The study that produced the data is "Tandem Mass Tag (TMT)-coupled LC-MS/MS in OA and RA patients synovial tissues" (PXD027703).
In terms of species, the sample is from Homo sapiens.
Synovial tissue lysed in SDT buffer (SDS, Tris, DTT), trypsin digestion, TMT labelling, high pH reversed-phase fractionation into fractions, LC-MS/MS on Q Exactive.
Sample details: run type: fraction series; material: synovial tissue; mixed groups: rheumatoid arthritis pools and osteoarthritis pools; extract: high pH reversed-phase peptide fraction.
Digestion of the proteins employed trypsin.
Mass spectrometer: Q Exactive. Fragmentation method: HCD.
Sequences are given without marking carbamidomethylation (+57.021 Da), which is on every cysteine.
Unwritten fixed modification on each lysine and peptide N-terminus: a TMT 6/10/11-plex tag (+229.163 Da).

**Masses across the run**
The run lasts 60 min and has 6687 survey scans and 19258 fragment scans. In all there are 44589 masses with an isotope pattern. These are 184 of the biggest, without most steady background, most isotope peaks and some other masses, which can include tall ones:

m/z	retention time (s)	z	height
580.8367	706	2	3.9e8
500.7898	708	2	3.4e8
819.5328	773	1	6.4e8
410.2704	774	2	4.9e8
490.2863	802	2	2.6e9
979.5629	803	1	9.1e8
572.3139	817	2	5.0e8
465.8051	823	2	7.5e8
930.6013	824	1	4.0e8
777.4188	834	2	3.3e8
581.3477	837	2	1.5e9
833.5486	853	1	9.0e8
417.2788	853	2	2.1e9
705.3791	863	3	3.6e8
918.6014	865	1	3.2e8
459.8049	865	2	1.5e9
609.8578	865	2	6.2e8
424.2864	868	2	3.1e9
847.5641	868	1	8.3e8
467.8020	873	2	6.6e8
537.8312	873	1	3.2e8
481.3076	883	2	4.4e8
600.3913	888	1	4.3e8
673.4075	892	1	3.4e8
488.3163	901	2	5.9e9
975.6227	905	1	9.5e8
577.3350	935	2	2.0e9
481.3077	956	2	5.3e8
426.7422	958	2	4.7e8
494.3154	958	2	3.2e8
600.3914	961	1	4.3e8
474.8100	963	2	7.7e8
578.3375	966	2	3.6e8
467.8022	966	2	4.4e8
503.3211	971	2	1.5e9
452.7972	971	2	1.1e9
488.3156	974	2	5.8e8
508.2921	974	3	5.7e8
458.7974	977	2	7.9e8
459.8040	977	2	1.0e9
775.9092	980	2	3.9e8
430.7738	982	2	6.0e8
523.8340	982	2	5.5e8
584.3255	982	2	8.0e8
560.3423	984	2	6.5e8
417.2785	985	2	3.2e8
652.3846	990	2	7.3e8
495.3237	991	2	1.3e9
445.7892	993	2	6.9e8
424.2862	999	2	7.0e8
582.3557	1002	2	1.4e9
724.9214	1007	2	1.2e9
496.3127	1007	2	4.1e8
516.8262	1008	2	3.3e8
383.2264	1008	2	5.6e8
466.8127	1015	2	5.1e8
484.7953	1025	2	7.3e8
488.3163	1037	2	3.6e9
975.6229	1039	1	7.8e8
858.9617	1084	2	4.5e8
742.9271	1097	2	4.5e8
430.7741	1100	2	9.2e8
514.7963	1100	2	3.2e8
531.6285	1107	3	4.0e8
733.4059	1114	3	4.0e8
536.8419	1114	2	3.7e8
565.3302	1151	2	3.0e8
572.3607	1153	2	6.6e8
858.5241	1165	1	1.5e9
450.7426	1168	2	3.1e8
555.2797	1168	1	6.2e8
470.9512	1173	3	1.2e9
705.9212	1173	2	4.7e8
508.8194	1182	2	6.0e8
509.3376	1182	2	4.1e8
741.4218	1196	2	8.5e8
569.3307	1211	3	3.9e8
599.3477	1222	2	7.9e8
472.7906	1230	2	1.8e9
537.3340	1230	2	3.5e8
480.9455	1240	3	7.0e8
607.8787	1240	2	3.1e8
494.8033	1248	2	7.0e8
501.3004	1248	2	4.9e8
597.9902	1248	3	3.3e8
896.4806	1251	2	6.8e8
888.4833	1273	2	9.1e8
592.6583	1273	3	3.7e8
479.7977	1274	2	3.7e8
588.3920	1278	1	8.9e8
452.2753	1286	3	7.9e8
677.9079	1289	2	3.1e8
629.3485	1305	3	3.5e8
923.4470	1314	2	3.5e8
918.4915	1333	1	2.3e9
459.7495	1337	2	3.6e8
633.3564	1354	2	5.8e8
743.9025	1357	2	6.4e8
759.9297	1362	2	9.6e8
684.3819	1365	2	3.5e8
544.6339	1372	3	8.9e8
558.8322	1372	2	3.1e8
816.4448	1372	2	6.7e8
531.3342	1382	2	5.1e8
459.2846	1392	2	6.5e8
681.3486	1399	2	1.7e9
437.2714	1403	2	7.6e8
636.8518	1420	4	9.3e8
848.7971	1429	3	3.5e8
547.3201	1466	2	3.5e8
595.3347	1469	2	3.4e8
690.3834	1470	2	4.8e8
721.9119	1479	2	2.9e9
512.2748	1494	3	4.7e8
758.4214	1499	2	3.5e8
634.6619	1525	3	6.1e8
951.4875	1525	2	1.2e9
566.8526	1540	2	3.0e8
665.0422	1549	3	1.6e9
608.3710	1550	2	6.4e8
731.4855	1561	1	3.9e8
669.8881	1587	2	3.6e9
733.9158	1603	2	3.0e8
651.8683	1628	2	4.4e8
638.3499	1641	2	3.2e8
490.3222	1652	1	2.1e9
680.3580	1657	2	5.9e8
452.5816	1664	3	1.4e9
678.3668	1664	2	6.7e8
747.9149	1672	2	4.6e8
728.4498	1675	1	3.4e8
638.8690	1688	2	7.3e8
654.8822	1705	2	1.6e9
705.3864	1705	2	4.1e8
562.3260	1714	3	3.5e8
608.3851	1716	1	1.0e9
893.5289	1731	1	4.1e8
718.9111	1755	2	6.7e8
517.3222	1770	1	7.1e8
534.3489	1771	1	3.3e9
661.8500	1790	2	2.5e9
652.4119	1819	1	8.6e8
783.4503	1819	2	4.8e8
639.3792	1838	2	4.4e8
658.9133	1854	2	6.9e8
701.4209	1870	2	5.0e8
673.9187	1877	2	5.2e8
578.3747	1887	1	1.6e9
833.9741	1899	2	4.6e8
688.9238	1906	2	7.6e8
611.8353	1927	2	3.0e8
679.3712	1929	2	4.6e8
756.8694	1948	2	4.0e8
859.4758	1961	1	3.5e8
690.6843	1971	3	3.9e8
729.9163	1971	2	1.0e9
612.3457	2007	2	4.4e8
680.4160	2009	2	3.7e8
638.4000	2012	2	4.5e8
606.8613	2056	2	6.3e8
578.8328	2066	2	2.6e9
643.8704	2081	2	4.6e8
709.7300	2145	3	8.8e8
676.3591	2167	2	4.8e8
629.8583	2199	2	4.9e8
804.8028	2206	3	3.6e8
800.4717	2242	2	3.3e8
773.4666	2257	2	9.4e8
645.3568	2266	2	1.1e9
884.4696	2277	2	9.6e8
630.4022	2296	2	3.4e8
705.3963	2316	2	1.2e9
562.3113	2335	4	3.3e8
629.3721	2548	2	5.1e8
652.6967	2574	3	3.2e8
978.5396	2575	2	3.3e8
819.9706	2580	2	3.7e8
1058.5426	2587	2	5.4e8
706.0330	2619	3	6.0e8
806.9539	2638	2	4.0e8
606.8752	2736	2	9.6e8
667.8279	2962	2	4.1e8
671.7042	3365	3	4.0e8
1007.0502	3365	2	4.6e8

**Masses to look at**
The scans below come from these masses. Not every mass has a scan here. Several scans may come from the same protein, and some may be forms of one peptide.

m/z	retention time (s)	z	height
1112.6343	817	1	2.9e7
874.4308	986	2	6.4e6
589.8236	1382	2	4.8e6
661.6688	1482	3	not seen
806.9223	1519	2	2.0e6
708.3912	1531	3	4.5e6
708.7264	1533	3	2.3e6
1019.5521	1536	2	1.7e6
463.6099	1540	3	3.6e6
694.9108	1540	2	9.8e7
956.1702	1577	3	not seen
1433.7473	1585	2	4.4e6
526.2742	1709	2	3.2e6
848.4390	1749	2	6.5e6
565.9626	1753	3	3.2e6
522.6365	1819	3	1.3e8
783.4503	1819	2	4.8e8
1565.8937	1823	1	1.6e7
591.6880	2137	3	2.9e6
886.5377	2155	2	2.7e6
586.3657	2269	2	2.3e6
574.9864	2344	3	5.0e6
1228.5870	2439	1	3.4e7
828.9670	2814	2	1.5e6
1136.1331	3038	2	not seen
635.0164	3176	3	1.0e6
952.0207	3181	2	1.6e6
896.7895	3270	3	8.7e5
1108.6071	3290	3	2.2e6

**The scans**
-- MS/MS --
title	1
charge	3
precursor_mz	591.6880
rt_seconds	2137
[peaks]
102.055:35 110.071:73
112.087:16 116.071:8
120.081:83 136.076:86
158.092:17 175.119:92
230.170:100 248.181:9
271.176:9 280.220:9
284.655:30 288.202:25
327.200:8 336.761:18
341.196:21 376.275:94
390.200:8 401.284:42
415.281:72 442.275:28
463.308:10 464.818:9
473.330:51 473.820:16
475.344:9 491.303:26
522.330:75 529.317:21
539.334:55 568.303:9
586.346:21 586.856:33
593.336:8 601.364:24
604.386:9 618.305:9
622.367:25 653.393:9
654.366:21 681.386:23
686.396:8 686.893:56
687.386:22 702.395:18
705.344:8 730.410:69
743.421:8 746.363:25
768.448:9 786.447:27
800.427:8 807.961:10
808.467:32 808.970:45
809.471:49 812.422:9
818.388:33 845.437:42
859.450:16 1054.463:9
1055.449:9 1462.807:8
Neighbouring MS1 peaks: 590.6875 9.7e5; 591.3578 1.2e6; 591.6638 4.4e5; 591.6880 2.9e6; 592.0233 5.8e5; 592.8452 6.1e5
Peak labels: y(1) at 175.119 | y(2) at 288.202 | y(3) at 401.284 | y(5) at 601.364 | y(6) at 730.410 | y(7) at 845.437 | b(3)^2 at 415.281 | b(4)^2 at 464.818 | b(5)^2 at 522.330 | b(6)^2 at 586.856 | b(7)^2 at 622.367 | b(8)^2 at 686.893 | b(9)^2 at 743.421 | y(1)-NH3 at 158.092 | y(2)-NH3 at 271.176 | immonium E at 102.055 | immonium R-NH3 at 112.087 | intact tag at 230.170
First choice: KLEVN[+0.9840]EAELLR
Match probability: 0.99
From: Caveolae-associated protein 1 (CAVIN1, Q6NZI2)

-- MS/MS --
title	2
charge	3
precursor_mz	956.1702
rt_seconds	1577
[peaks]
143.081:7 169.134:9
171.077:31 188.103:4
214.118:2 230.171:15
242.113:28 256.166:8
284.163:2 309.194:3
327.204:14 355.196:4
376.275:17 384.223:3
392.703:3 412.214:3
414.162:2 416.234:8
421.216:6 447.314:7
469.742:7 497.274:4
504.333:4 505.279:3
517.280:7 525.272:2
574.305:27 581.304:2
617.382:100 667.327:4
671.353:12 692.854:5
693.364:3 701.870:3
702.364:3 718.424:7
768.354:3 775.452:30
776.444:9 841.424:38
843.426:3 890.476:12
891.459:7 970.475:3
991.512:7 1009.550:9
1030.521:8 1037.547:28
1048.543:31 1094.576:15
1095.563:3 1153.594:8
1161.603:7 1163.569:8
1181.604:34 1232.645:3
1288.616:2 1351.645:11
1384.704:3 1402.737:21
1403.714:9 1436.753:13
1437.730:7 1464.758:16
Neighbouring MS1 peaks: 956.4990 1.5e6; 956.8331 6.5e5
Peak labels: y(1) at 376.275 | y(2) at 447.314 | y(3) at 504.333 | y(4) at 617.382 | y(4)^2 at 309.194 | y(5) at 718.424 | y(6) at 775.452 | y(7) at 890.476 | y(8) at 991.512 | y(9) at 1048.543 | y(13) at 1402.737 | y(13)^2 at 701.870 | b(2) at 416.234 | b(3) at 517.280 | b(4) at 574.305 | b(5) at 671.353 | b(7) at 841.424 | b(9) at 1037.547 | b(10) at 1094.576 | b(11) at 1181.604 | b(14) at 1464.758 | y(9)-H2O at 1030.521 | y(13)-NH3^2 at 693.364 | a(9) at 1009.550 | a(14) at 1436.753 | int. P[+15.9949]G-CO at 143.081 | int. P[+15.9949]G at 171.077 | int. P[+15.9949]GA at 242.113 | int. P[+15.9949]GL at 284.163 | int. LP[+15.9949]GA at 355.196 | intact tag at 230.171
First choice: GETGPP[+15.9949]GPVGSP[+15.9949]GLP[+15.9949]GAIGTDGTP[+15.9949]GAK
Match probability: 0.75
Competing matches: other - 0.25
From: Collagen alpha-2(V) chain (COL5A2, P05997), if the peptide is right

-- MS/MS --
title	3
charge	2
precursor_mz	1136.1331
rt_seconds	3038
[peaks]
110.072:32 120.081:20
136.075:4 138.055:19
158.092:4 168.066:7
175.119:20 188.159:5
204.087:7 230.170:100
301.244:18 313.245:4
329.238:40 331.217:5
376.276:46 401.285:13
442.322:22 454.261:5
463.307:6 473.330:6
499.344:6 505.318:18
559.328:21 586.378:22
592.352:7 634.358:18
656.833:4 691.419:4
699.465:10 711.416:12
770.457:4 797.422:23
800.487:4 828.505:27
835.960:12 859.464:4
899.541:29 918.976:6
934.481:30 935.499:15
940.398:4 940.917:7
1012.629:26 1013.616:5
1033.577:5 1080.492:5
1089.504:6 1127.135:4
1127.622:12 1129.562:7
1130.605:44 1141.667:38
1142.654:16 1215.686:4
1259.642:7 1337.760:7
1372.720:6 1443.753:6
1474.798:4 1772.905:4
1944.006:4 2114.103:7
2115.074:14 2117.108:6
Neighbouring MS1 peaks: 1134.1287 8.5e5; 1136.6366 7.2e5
Peak labels: y(1) at 376.276 | y(2) at 505.318 | y(3) at 634.358 | y(4) at 797.422 | y(5) at 934.481 | y(7) at 1130.605 | y(8) at 1259.642 | y(9) at 1372.720 | y(10) at 1443.753 | y(13) at 1772.905 | b(1) at 329.238 | b(2) at 442.322 | b(3) at 499.344 | b(4) at 586.378 | b(5) at 699.465 | b(6) at 828.505 | b(7) at 899.541 | b(8) at 1012.629 | b(9) at 1141.667 | a(1) at 301.244 | precursor-H2O^2 at 1127.135 | precursor-NH3^2 at 1127.622 | immonium H at 110.072 | immonium Y at 136.075 | intact tag at 230.170
First choice: VLGSLEALEPVHYEEK
Match probability: 0.99
From: Amine oxidase [flavin-containing] B (MAOB, P27338)

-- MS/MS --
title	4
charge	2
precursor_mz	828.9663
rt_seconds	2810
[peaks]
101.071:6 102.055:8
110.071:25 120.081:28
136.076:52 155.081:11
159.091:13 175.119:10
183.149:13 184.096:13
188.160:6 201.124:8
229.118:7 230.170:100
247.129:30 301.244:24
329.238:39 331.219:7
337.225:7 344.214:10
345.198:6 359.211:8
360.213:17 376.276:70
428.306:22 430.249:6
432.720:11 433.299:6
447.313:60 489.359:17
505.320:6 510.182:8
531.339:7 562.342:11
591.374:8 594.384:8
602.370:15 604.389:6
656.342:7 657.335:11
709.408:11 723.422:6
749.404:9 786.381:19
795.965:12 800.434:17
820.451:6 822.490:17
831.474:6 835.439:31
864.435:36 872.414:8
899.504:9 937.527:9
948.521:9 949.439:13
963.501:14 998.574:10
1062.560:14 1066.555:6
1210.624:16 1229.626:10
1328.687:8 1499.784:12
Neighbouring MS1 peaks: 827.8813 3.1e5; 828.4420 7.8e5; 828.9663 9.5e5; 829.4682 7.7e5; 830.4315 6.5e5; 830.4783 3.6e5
Peak labels: y(1) at 376.276 | y(2) at 447.313 | y(3) at 562.342 | y(4) at 709.408 | y(5) at 822.490 | y(6) at 937.527 | y(7) at 1066.555 | y(8) at 1229.626 | y(9) at 1328.687 | b(1) at 329.238 | b(2) at 428.306 | b(3) at 591.374 | b(5) at 835.439 | b(6) at 948.521 | b(8) at 1210.624 | y(9)-NH3^2 at 656.342 | a(1) at 301.244 | precursor-NH3^2 at 820.451 | int. DI-CO at 201.124 | int. DI at 229.118 | immonium E at 102.055 | immonium F at 120.081 | immonium Y at 136.076 | intact tag at 230.170
First choice: VVYEDIFDAK
Match probability: 0.99
From: Splicing factor 3B subunit 6 (SF3B6, Q9Y3B4)

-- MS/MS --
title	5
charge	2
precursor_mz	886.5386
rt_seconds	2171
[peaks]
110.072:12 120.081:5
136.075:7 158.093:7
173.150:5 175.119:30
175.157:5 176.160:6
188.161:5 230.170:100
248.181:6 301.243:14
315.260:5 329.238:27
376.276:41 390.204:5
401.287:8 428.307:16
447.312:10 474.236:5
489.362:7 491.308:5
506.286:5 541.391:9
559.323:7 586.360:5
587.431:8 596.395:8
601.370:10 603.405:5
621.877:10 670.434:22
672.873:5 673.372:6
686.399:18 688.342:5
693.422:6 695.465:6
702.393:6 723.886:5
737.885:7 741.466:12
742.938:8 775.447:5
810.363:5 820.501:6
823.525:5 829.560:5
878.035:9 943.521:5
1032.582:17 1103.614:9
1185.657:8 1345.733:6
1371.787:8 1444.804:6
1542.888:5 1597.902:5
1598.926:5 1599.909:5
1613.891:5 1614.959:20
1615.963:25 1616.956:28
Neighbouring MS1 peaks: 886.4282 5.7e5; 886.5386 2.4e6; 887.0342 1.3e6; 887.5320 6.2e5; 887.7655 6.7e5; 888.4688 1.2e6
Relative to scan 1, the neutral mass is about 0.98 Da lighter. Shared peaks include that scan's y(1), y(3) and y(5). Shifted by that mass, divided by the ion's charge: that scan's b(6)^2 to 586.360, b(7)^2 to 621.877, b(8)^2 to 686.399, b(9)^2 to 742.938.
Peak labels: y(1) at 175.119 | y(3) at 401.287 | y(5) at 601.370 | y(8) at 943.521 | y(10) at 1185.657 | b(1) at 587.431 | b(3) at 829.560 | b(6)^2 at 586.360 | b(7)^2 at 621.877 | b(8) at 1371.787 | b(8)^2 at 686.399 | b(9)^2 at 742.938 | y(1)-NH3 at 158.093 | precursor-NH3^2 at 878.035 | intact tag at 230.170
First choice: KLEVNEAELLR
Match probability: 0.99
From: Caveolae-associated protein 1 (CAVIN1, Q6NZI2)

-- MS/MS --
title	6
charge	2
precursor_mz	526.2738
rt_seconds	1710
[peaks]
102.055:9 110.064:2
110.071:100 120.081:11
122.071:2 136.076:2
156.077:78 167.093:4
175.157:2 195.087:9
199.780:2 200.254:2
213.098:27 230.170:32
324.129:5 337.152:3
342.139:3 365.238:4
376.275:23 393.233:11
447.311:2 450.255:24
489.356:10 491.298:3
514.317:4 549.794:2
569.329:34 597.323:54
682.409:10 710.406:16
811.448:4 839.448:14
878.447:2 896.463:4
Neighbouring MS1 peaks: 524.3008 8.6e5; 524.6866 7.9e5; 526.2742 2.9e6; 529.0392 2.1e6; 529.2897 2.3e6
Peak labels: y(1) at 156.077 | y(2) at 213.098 | y(3) at 342.139 | b(1) at 393.233 | b(2) at 450.255 | b(3) at 597.323 | b(4) at 710.406 | b(5) at 839.448 | b(6) at 896.463 | y(2)-H2O at 195.087 | y(3)-H2O at 324.129 | a(1) at 365.238 | a(3) at 569.329 | a(4) at 682.409 | immonium E at 102.055 | immonium H at 110.071 | immonium F at 120.081 | immonium Y at 136.076 | intact tag at 230.170
First choice: YGFIEGH
Match probability: 0.99
From: CD44 antigen (CD44, P16070)

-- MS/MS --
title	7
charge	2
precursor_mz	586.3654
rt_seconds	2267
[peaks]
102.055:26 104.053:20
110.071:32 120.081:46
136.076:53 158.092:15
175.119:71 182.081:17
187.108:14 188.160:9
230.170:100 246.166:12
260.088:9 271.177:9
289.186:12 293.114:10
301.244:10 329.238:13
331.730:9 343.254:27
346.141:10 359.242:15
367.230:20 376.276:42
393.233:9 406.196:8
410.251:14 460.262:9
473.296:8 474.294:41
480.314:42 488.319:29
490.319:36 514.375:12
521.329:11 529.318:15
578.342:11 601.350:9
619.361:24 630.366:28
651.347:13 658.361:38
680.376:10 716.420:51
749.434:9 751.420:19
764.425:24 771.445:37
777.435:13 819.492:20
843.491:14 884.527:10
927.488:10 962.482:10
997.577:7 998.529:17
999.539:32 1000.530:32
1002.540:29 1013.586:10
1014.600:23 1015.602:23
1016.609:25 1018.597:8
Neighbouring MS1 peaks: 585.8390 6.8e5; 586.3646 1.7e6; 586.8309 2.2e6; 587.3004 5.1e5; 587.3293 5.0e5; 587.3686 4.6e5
Peak labels: y(1) at 175.119 | y(4) at 514.375 | y(7) at 843.491 | b(1) at 329.238 | b(3) at 529.318 | b(4) at 658.361 | b(5) at 771.445 | b(6) at 884.527 | y(1)-NH3 at 158.092 | y(2)-NH3 at 271.177 | a(1) at 301.244 | a(4) at 630.366 | immonium E at 102.055 | intact tag at 230.170
First choice: VAEELILR
Match probability: 0.99
From: Synaptopodin-2 (SYNPO2, Q9UMS6)

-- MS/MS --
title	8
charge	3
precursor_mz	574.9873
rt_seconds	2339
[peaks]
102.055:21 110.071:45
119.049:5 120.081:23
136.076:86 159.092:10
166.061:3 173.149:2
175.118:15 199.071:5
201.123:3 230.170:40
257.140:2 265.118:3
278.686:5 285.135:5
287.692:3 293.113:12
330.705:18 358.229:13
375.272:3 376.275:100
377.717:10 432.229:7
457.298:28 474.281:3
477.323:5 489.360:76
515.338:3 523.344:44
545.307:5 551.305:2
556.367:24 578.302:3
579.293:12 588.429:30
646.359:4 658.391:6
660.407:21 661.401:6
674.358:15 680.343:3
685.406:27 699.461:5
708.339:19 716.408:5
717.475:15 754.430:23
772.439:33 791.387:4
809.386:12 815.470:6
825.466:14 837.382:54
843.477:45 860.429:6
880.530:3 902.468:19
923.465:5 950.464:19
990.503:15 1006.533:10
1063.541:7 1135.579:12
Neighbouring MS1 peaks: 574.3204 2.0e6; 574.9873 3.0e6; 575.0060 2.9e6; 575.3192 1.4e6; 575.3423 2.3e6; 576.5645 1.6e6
Peak labels: y(1) at 376.275 | y(2) at 523.344 | y(3) at 660.407 | y(3)^2 at 330.705 | b(3) at 579.293 | b(4) at 708.339 | b(5) at 837.382 | b(6) at 950.464 | b(7) at 1063.541 | a(3) at 551.305 | a(4) at 680.343 | a(5) at 809.386 | int. HF-CO at 257.140 | int. YE-CO at 265.118 | int. HF at 285.135 | int. YE at 293.113 | immonium E at 102.055 | immonium H at 110.071 | immonium F at 120.081 | immonium Y at 136.076 | intact tag at 230.170
First choice: GYEEEIIHFK
Match probability: 0.99
From: DNA repair protein RAD50 (RAD50, Q92878)

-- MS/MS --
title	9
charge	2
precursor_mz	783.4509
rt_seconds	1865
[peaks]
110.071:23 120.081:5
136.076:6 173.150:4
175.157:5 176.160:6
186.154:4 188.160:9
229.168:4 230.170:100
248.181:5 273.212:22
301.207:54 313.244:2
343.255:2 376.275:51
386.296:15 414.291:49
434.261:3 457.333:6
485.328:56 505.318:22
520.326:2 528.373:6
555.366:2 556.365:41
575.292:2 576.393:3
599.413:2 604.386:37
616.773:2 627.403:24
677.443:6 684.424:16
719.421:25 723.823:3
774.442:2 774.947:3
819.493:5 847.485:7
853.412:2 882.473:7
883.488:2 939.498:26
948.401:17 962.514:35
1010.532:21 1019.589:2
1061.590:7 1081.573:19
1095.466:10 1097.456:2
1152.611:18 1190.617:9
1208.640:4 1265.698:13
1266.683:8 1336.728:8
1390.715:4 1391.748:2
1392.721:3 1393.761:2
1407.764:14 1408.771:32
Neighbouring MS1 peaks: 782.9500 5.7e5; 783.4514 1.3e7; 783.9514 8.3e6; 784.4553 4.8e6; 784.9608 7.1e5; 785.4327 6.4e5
Peak labels: y(1) at 376.275 | y(2) at 505.318 | y(3) at 604.386 | y(5) at 882.473 | y(6) at 939.498 | y(7) at 1010.532 | y(8) at 1081.573 | y(9) at 1152.611 | y(10) at 1265.698 | b(1) at 301.207 | b(2) at 414.291 | b(3) at 485.328 | b(4) at 556.365 | b(5) at 627.403 | b(6) at 684.424 | b(7) at 847.485 | b(8) at 962.514 | b(9) at 1061.590 | b(10) at 1190.617 | a(1) at 273.212 | a(2) at 386.296 | a(3) at 457.333 | a(4) at 528.373 | a(7) at 819.493 | precursor-H2O^2 at 774.442 | immonium Y at 136.076 | intact tag at 230.170 | precursor-H2O^2 13C at 774.947
First choice: ALAAAGYDVEK
Match probability: 0.99
From: Histone H1.4 (H1-4, P10412) (or a close relative)

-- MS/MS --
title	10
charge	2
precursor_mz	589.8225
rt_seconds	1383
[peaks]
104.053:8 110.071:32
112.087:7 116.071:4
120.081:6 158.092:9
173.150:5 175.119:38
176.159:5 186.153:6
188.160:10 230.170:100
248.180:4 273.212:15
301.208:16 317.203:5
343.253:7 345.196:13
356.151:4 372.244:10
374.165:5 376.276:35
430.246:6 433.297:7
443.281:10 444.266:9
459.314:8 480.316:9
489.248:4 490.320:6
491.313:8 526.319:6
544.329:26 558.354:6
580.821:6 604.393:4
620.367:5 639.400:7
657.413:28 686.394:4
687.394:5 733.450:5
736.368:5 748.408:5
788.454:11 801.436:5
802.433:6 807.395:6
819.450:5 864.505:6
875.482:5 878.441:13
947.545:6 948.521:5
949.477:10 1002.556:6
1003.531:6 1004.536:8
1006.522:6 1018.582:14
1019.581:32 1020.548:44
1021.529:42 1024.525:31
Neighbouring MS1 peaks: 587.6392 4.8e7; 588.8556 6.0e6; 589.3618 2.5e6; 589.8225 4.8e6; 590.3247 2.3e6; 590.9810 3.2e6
Peak labels: y(1) at 175.119 | y(6) at 736.368 | y(7) at 807.395 | y(8) at 878.441 | b(1) at 301.208 | b(2) at 372.244 | b(3) at 443.281 | b(4) at 544.329 | b(5) at 657.413 | b(6) at 788.454 | b(7) at 875.482 | b(8) at 1004.536 | y(1)-NH3 at 158.092 | y(3)-NH3 at 374.165 | b(4)-H2O at 526.319 | b(5)-H2O at 639.400 | a(1) at 273.212 | precursor-H2O^2 at 580.821 | immonium M at 104.053 | immonium R-NH3 at 112.087 | intact tag at 230.170
First choice: AAATLMSER
Match probability: 0.99
From: Band 3 anion transport protein (SLC4A1, P02730)

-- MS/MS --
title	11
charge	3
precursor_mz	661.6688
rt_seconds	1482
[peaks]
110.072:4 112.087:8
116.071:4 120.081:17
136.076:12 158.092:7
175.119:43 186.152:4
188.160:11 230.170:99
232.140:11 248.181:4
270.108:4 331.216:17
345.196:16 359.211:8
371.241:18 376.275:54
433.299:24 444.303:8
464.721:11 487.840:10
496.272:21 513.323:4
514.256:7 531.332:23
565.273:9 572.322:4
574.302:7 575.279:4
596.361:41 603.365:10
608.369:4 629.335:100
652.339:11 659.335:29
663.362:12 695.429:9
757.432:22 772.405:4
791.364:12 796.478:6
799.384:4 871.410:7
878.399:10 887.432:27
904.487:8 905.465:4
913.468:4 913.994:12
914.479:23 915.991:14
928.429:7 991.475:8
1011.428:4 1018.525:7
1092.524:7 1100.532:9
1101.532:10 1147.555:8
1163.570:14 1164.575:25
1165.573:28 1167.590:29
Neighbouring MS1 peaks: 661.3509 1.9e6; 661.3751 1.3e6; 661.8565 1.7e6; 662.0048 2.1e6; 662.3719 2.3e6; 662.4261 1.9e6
Peak labels: y(1) at 376.275 | y(2) at 433.299 | y(3) at 596.361 | y(4) at 695.429 | y(5) at 796.478 | b(1) at 359.211 | b(2) at 496.272 | b(3) at 659.335 | b(5) at 871.410 | b(6) at 928.429 | b(6)^2 at 464.721 | b(7)^2 at 514.256 | a(1) at 331.216 | int. PN[+0.9840]G at 270.108 | immonium H at 110.072 | immonium Y at 136.076 | intact tag at 230.170
First choice: EHYPN[+0.9840]GVCTVYGK
Match probability: 0.98
From: F-actin-capping protein subunit alpha-2 (CAPZA2, P47755)

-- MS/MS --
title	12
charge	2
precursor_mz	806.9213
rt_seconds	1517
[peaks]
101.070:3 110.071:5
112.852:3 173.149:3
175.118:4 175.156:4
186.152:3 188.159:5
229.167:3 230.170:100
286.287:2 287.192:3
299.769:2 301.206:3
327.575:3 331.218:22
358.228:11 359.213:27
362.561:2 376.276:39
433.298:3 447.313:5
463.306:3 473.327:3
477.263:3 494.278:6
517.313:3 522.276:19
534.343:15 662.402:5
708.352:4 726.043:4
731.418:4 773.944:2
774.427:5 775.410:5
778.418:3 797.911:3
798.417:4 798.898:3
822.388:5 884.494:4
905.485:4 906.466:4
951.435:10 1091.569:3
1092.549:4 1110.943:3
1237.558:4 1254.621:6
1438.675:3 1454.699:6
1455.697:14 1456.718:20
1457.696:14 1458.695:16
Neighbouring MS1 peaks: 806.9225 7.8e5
Peak labels: y(1) at 376.276 | y(2) at 447.313 | y(3) at 534.343 | y(4) at 662.402 | y(6) at 905.485 | y(7) at 1091.569 | y(8) at 1254.621 | b(1) at 359.213 | b(2) at 522.276 | b(3) at 708.352 | b(4) at 822.388 | b(5) at 951.435 | b(8) at 1237.558 | y(3)-NH3 at 517.313 | y(5)-NH3 at 774.427 | a(1) at 331.218 | a(2) at 494.278 | precursor-H2O^2 at 797.911 | precursor-NH3^2 at 798.417 | immonium Q at 101.070 | intact tag at 230.170
First choice: EYWNEQSAK
Match probability: 0.99
From: Translocating chain-associated membrane protein 2 (TRAM2, Q15035)

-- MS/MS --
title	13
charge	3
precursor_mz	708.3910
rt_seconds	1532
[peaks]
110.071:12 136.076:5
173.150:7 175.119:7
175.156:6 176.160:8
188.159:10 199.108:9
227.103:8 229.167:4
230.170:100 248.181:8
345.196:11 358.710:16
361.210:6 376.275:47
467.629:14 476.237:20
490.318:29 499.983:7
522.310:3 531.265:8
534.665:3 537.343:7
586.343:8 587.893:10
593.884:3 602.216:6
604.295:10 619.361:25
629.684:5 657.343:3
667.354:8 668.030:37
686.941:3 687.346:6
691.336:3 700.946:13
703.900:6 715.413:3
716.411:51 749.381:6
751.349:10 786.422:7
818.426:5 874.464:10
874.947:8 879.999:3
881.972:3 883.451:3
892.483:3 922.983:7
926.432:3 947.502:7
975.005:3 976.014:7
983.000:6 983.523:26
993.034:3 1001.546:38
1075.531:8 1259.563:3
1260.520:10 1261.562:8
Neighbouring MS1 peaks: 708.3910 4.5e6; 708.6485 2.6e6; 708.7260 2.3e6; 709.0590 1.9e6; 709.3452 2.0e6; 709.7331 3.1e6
Peak labels: y(1) at 376.275 | y(4) at 749.381 | y(8)^2 at 703.900 | b(1) at 361.210 | b(2) at 476.237 | b(3) at 604.295 | b(5) at 818.426 | intact tag at 230.170
First choice: MDQITAQKEEDK
Match probability: 0.99
From: Synaptopodin-2 (SYNPO2, Q9UMS6)

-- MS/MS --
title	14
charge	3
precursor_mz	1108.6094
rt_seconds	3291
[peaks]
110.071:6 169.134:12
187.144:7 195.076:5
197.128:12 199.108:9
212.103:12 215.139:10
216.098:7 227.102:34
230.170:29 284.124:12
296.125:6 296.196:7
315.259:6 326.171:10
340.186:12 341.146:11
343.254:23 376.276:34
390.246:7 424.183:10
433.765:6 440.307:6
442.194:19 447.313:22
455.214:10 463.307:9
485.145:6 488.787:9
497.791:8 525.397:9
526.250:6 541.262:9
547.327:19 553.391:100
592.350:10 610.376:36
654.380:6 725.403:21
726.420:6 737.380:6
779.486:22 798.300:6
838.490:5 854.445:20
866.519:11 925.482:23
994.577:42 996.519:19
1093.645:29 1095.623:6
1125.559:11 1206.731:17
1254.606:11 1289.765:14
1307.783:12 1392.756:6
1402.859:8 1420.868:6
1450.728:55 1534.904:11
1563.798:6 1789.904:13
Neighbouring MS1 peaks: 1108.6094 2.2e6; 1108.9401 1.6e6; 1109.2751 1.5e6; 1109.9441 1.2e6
Peak labels: y(1) at 376.276 | y(2) at 447.313 | y(3) at 610.376 | y(4) at 725.403 | y(5) at 854.445 | y(6) at 925.482 | y(7) at 996.519 | y(8) at 1125.559 | y(9) at 1254.606 | y(11) at 1450.728 | y(12) at 1563.798 | y(14) at 1789.904 | b(1) at 343.254 | b(2) at 440.307 | b(3) at 553.391 | b(5) at 779.486 | b(6) at 866.519 | b(7) at 994.577 | b(8) at 1093.645 | b(9) at 1206.731 | b(10) at 1307.783 | b(11) at 1420.868 | b(12) at 1534.904 | b(10)-H2O at 1289.765 | b(11)-H2O at 1402.859 | a(1) at 315.259 | a(3) at 525.397 | int. PV-CO at 169.134 | int. IT-CO at 187.144 | int. PV at 197.128 | int. PE-CO at 199.108 | int. NP at 212.103 | int. IT at 215.139 | int. SQ at 216.098 | int. PE at 227.102 | int. PVE at 326.171 | int. IPE at 340.186 | int. NPE at 341.146 | int. PESQ at 442.194 | int. PVEE at 455.214 | int. PVEEA at 526.250 | int. PESQV at 541.262 | intact tag at 230.170
First choice: LPIPESQVITINPELPVEEAAEDYAK
Match probability: 0.99
From: 6-phosphogluconolactonase (PGLS, O95336)

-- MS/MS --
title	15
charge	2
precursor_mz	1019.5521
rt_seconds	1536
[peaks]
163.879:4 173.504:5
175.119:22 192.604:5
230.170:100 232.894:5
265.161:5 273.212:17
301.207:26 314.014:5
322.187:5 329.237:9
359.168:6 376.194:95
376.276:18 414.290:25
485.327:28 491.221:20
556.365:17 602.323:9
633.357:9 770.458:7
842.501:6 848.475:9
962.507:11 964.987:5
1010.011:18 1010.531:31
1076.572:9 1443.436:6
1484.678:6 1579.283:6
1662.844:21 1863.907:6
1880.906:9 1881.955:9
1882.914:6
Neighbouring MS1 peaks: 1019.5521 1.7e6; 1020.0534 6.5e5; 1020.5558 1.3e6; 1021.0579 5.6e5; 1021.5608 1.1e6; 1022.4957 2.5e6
Against scan 9, the neutral mass is about 472.20 Da heavier. Recurring here: that scan's b(1), b(2), b(3), b(4) and b(8). Moved by the same mass: that scan's y(1) to 848.475 (y(5) here).
Peak labels: y(1) at 175.119 | y(3) at 376.194 | y(4) at 491.221 | y(5) at 848.475 | b(1) at 301.207 | b(2) at 414.290 | b(3) at 485.327 | b(4) at 556.365 | b(8) at 962.507 | y(3)-NH3 at 359.168 | a(1) at 273.212 | intact tag at 230.170
First choice: ALAAAGYDVEKN[+0.9840]NSR
Match probability: 0.99
From: Histone H1.4 (H1-4, P10412) (or a close relative)

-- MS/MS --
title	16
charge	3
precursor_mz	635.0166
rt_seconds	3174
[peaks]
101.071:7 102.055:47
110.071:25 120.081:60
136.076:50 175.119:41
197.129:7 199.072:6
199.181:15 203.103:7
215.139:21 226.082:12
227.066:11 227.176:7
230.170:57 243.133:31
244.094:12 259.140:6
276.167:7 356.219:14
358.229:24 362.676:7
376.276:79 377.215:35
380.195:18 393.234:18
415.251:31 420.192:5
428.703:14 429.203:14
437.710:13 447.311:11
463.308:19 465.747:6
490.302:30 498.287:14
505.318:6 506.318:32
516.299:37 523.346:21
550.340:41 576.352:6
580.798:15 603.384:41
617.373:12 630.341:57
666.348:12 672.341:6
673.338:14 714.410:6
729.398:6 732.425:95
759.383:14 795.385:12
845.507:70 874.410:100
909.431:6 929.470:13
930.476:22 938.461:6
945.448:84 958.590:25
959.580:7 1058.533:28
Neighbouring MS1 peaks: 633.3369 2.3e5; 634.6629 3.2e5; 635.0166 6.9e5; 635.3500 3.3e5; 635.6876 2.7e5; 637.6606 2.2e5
Peak labels: y(1) at 175.119 | y(2) at 276.167 | y(3) at 377.215 | y(4) at 490.302 | y(5) at 603.384 | y(6) at 732.425 | y(7) at 845.507 | y(8) at 958.590 | b(2) at 358.229 | b(3) at 415.251 | b(4) at 516.299 | b(5) at 630.341 | b(6) at 759.383 | b(7) at 874.410 | b(8) at 945.448 | b(9) at 1058.533 | y(2)-NH3 at 259.140 | y(6)-H2O at 714.410 | y(9)-H2O^2 at 506.318 | b(4)-H2O at 498.287 | int. LT-H2O at 197.129 | int. LI-CO at 199.181 | int. TT at 203.103 | int. LT at 215.139 | int. NE-H2O at 226.082 | int. LI at 227.176 | int. IE at 243.133 | int. NE at 244.094 | int. LIE at 356.219 | immonium E at 102.055 | intact tag at 230.170
First choice: GAGTNEDALIEILTTR
Match probability: 0.99
From: Annexin A3 (ANXA3, P12429)

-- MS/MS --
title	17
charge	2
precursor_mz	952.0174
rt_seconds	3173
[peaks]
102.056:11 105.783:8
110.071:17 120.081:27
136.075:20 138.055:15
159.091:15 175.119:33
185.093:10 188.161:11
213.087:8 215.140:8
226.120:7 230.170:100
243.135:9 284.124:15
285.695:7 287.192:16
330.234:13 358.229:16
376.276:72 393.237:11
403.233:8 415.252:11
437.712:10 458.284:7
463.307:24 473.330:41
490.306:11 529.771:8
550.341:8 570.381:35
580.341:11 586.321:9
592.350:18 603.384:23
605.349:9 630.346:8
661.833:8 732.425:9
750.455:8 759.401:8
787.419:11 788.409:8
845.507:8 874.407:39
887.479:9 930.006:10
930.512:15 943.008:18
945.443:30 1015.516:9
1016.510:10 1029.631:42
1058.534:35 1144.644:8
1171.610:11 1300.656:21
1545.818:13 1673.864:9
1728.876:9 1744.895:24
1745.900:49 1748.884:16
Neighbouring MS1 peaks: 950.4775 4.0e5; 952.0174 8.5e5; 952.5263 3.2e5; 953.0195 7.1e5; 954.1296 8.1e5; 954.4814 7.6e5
Same neutral mass as scan 16, at another charge and at about the same time. Shared peaks include scan 16's b(7), b(8), b(9), y(1), y(4), y(5), y(6) and y(7).
Peak labels: y(1) at 175.119 | y(4) at 490.306 | y(5) at 603.384 | y(6) at 732.425 | y(7) at 845.507 | y(9) at 1029.631 | y(10) at 1144.644 | y(14) at 1545.818 | b(1) at 287.192 | b(2) at 358.229 | b(3) at 415.252 | b(5) at 630.346 | b(7) at 874.407 | b(8) at 945.443 | b(9) at 1058.534 | b(10) at 1171.610 | b(11) at 1300.656 | a(2) at 330.234 | precursor-H2O^2 at 943.008 | immonium E at 102.056 | intact tag at 230.170
First choice: GAGTNEDALIEILTTR
Match probability: 0.99
From: Annexin A3 (ANXA3, P12429)

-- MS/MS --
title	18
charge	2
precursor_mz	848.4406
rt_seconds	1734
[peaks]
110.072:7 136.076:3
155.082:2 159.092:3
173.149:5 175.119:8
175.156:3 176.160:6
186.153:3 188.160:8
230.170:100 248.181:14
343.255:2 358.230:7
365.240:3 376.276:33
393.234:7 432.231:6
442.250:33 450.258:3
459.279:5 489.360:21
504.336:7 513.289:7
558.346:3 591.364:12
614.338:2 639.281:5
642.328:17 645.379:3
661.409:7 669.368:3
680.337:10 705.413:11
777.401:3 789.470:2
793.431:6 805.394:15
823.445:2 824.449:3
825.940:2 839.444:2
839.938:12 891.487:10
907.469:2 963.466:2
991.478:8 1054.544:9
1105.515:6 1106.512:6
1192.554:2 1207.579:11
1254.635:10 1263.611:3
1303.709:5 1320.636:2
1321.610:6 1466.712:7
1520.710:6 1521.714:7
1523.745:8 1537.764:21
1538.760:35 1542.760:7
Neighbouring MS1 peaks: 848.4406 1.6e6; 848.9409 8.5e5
Peak labels: y(1) at 376.276 | y(2) at 504.336 | y(3) at 591.364 | y(4) at 705.413 | y(5) at 891.487 | y(6) at 1054.544 | y(8) at 1254.635 | b(2) at 442.250 | b(3) at 513.289 | b(4) at 642.328 | b(5) at 805.394 | b(6) at 991.478 | b(7) at 1105.515 | b(8) at 1192.554 | a(4) at 614.338 | a(5) at 777.401 | precursor-H2O^2 at 839.444 | precursor-NH3^2 at 839.938 | immonium Y at 136.076 | immonium W at 159.092 | intact tag at 230.170 | b(7) 13C at 1106.512
First choice: PDAEYWNSQK
Match probability: 0.99
From: HLA class II histocompatibility antigen, DRB1 beta chain (HLA-DRB1, P01911) (or a close relative)

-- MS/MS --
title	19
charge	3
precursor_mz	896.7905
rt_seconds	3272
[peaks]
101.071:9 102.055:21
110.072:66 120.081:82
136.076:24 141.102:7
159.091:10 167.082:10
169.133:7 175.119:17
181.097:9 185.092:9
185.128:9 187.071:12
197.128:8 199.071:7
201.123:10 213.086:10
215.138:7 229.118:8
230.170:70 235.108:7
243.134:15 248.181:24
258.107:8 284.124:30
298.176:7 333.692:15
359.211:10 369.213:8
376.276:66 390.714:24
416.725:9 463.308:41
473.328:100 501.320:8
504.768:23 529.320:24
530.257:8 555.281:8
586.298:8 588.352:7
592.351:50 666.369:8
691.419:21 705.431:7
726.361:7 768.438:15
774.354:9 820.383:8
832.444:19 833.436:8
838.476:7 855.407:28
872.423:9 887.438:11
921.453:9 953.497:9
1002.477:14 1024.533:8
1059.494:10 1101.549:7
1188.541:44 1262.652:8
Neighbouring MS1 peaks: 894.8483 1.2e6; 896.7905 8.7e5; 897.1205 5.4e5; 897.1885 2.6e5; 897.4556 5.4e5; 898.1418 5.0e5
Peak labels: y(1) at 376.276 | y(2) at 473.328 | y(3) at 588.352 | y(5) at 832.444 | y(5)^2 at 416.725 | b(1) at 359.211 | b(4) at 726.361 | b(5) at 855.407 | b(6) at 1002.477 | b(7) at 1059.494 | b(8) at 1188.541 | immonium E at 102.055 | immonium F at 120.081 | immonium Y at 136.076 | intact tag at 230.170
First choice: EYFGEFGEIEAIELPM[+15.9949]DPK
Match probability: 0.99
From: Isoform 2 of Heterogeneous nuclear ribonucleoprotein A/B (HNRNPAB, Q99729-2) (or a close relative)

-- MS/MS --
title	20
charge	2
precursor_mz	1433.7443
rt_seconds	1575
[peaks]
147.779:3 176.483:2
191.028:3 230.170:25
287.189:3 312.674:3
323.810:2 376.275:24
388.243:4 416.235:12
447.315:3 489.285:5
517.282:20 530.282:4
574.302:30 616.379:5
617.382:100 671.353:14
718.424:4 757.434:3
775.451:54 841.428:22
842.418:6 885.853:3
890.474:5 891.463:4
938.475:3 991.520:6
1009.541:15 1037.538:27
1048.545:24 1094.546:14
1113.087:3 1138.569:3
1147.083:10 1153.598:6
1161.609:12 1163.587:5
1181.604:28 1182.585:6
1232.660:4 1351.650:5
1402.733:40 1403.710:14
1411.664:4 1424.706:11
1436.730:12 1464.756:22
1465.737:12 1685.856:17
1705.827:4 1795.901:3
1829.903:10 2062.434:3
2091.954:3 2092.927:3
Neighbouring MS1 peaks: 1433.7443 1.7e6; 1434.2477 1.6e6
Peak labels: y(1) at 376.275 | y(2) at 447.315 | y(4) at 617.382 | y(5) at 718.424 | y(6) at 775.451 | y(7) at 890.474 | y(8) at 991.520 | y(9) at 1048.545 | y(10) at 1161.609 | y(11) at 1232.660 | y(13) at 1402.733 | y(23)^2 at 1147.083 | b(1) at 287.189 | b(2) at 416.235 | b(3) at 517.282 | b(4) at 574.302 | b(5) at 671.353 | b(7) at 841.428 | b(8) at 938.475 | b(9) at 1037.538 | b(11) at 1181.604 | b(13) at 1351.650 | b(14) at 1464.756 | b(17) at 1705.827 | y(6)-H2O at 757.434 | y(23)-NH3^2 at 1138.569 | b(11)-H2O at 1163.587 | a(2) at 388.243 | a(3) at 489.285 | a(9) at 1009.541 | a(11) at 1153.598 | intact tag at 230.170
First choice: GETGPP[+15.9949]GPVGSP[+15.9949]GLP[+15.9949]GAIGTDGTP[+15.9949]GAK
Match probability: 0.75
Competing matches: other - 0.25
From: Collagen alpha-2(V) chain (COL5A2, P05997), if the peptide is right

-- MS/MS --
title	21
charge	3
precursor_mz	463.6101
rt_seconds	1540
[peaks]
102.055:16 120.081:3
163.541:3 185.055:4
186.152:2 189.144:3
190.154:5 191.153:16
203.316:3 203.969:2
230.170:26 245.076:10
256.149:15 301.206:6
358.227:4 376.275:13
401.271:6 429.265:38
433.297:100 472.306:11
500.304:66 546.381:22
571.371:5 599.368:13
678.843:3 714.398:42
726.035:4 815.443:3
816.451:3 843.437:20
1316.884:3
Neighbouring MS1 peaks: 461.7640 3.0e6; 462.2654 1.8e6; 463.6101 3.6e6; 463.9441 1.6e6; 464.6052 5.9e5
Peak labels: y(1) at 376.275 | y(2) at 433.297 | y(3) at 546.381 | b(1) at 301.206 | b(2) at 358.227 | b(3) at 429.265 | b(4) at 500.304 | b(5) at 599.368 | b(6) at 714.398 | b(7) at 843.437 | a(3) at 401.271 | a(4) at 472.306 | a(7) at 815.443 | int. DE at 245.076 | immonium E at 102.055 | intact tag at 230.170
First choice: AGAAVDELGK
Match probability: 0.99
From: Phosphatidylethanolamine-binding protein 1 (PEBP1, P30086)

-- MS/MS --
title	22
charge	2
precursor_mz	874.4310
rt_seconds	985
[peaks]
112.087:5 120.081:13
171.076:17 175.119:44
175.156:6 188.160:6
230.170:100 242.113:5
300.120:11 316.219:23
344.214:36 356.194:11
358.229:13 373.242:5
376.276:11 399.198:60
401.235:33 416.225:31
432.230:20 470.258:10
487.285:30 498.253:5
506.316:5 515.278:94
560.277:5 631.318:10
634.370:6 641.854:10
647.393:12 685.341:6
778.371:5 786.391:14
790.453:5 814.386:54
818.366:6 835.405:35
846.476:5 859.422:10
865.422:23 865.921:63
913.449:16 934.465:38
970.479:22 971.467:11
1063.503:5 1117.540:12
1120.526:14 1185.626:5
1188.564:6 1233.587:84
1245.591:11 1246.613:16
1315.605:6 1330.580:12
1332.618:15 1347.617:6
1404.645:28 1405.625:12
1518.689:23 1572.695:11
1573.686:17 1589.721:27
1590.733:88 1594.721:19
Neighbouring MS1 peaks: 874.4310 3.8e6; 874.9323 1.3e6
Peak labels: y(1) at 175.119 | y(4) at 416.225 | y(6) at 560.277 | y(7) at 631.318 | y(8) at 778.371 | y(9) at 835.405 | y(10) at 934.465 | y(11) at 1063.503 | y(12) at 1120.526 | y(13) at 1233.587 | y(14) at 1347.617 | y(15) at 1404.645 | b(1) at 344.214 | b(2) at 401.235 | b(3) at 515.278 | b(5) at 685.341 | b(6) at 814.386 | b(7) at 913.449 | b(8) at 970.479 | b(9) at 1117.540 | b(10) at 1188.564 | b(11) at 1245.591 | b(12) at 1332.618 | y(4)-NH3 at 399.198 | y(9)-NH3 at 818.366 | y(14)-NH3 at 1330.580 | b(3)-NH3 at 498.253 | b(12)-NH3 at 1315.605 | a(1) at 316.219 | a(2) at 373.242 | a(3) at 487.285 | a(6) at 786.391 | precursor-H2O^2 at 865.422 | precursor-NH3^2 at 865.921 | int. P[+15.9949]G at 171.076 | int. P[+15.9949]GA at 242.113 | int. P[+15.9949]GE at 300.120 | immonium R-NH3 at 112.087 | immonium F at 120.081 | intact tag at 230.170
First choice: NGNP[+15.9949]GEVGFAGSP[+15.9949]GAR
Match probability: 0.75
Competing matches: other - 0.25
From: Collagen alpha-2(V) chain (COL5A2, P05997), if the peptide is right

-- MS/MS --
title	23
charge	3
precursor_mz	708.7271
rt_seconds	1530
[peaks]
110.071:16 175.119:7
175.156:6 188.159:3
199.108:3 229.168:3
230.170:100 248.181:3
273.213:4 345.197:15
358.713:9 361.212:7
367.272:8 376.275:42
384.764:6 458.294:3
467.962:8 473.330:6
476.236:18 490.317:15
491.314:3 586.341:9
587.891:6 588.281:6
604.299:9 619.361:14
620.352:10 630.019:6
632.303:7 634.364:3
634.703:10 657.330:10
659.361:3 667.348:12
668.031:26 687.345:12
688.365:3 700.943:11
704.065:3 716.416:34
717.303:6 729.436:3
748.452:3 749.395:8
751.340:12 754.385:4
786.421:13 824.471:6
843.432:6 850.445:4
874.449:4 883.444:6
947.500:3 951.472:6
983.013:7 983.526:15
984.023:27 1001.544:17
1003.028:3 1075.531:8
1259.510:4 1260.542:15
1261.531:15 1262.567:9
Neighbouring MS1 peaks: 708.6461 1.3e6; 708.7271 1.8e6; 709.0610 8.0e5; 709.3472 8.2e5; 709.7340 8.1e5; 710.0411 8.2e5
Peak labels: y(1) at 376.275 | y(3) at 620.352 | y(4) at 749.395 | y(10)^2 at 824.471 | b(1) at 361.212 | b(2) at 476.236 | b(3) at 604.299 | b(11)^2 at 874.449 | intact tag at 230.170
First choice: MDQITAQKEEDK at M+1
Match probability: 0.99
From: Synaptopodin-2 (SYNPO2, Q9UMS6)

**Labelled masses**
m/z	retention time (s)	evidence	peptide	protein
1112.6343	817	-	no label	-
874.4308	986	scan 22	NGNP[+15.9949]GEVGFAGSP[+15.9949]GAR (uncertain)	COL5A2, if the peptide is right
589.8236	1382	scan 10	AAATLMSER	SLC4A1
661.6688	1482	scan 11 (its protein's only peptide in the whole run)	EHYPN[+0.9840]GVCTVYGK	CAPZA2 (rests on one peptide)
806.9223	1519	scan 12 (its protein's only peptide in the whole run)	EYWNEQSAK	TRAM2 (rests on one peptide)
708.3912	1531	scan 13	MDQITAQKEEDK	SYNPO2
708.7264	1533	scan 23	MDQITAQKEEDK at M+1	SYNPO2
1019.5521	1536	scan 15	ALAAAGYDVEKN[+0.9840]NSR	H1-4 (or a close relative)
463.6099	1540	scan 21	AGAAVDELGK	PEBP1
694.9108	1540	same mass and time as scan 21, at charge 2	AGAAVDELGK	PEBP1
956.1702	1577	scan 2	GETGPP[+15.9949]GPVGSP[+15.9949]GLP[+15.9949]GAIGTDGTP[+15.9949]GAK (uncertain)	COL5A2, if the peptide is right
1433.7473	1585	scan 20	GETGPP[+15.9949]GPVGSP[+15.9949]GLP[+15.9949]GAIGTDGTP[+15.9949]GAK (uncertain)	COL5A2, if the peptide is right
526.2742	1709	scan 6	YGFIEGH	CD44
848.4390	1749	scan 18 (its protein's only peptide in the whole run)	PDAEYWNSQK	HLA-DRB1 (or a close relative) (rests on one peptide)
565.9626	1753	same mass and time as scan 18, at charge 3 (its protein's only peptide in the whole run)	PDAEYWNSQK	HLA-DRB1 (or a close relative) (rests on one peptide)
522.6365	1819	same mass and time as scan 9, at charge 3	ALAAAGYDVEK	H1-4 (or a close relative)
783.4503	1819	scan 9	ALAAAGYDVEK	H1-4 (or a close relative)
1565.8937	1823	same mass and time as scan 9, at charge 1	ALAAAGYDVEK	H1-4 (or a close relative)
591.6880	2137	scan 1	KLEVN[+0.9840]EAELLR	CAVIN1
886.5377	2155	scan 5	KLEVNEAELLR	CAVIN1
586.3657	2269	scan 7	VAEELILR	SYNPO2
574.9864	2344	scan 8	GYEEEIIHFK	RAD50
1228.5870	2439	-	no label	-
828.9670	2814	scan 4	VVYEDIFDAK	SF3B6
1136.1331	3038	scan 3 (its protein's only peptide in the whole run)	VLGSLEALEPVHYEEK	MAOB (rests on one peptide)
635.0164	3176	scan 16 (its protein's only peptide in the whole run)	GAGTNEDALIEILTTR	ANXA3 (rests on one peptide)
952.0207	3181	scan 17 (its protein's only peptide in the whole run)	GAGTNEDALIEILTTR	ANXA3 (rests on one peptide)
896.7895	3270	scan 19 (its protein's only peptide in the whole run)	EYFGEFGEIEAIELPM[+15.9949]DPK	HNRNPAB (or a close relative) (rests on one peptide)
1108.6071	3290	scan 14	LPIPESQVITINPELPVEEAAEDYAK	PGLS

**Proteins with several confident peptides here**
- Scans 7, 13 and 23: 2 peptides of Synaptopodin-2 (SYNPO2, Q9UMS6). These scans cover residues 178-185 and 502-513 of its 1093 residues.
- Scans 9 and 15: 2 peptides of Histone H1.4 (H1-4, P10412). These scans cover residues 65-79 of its 219 residues. Each could also come from a close relative.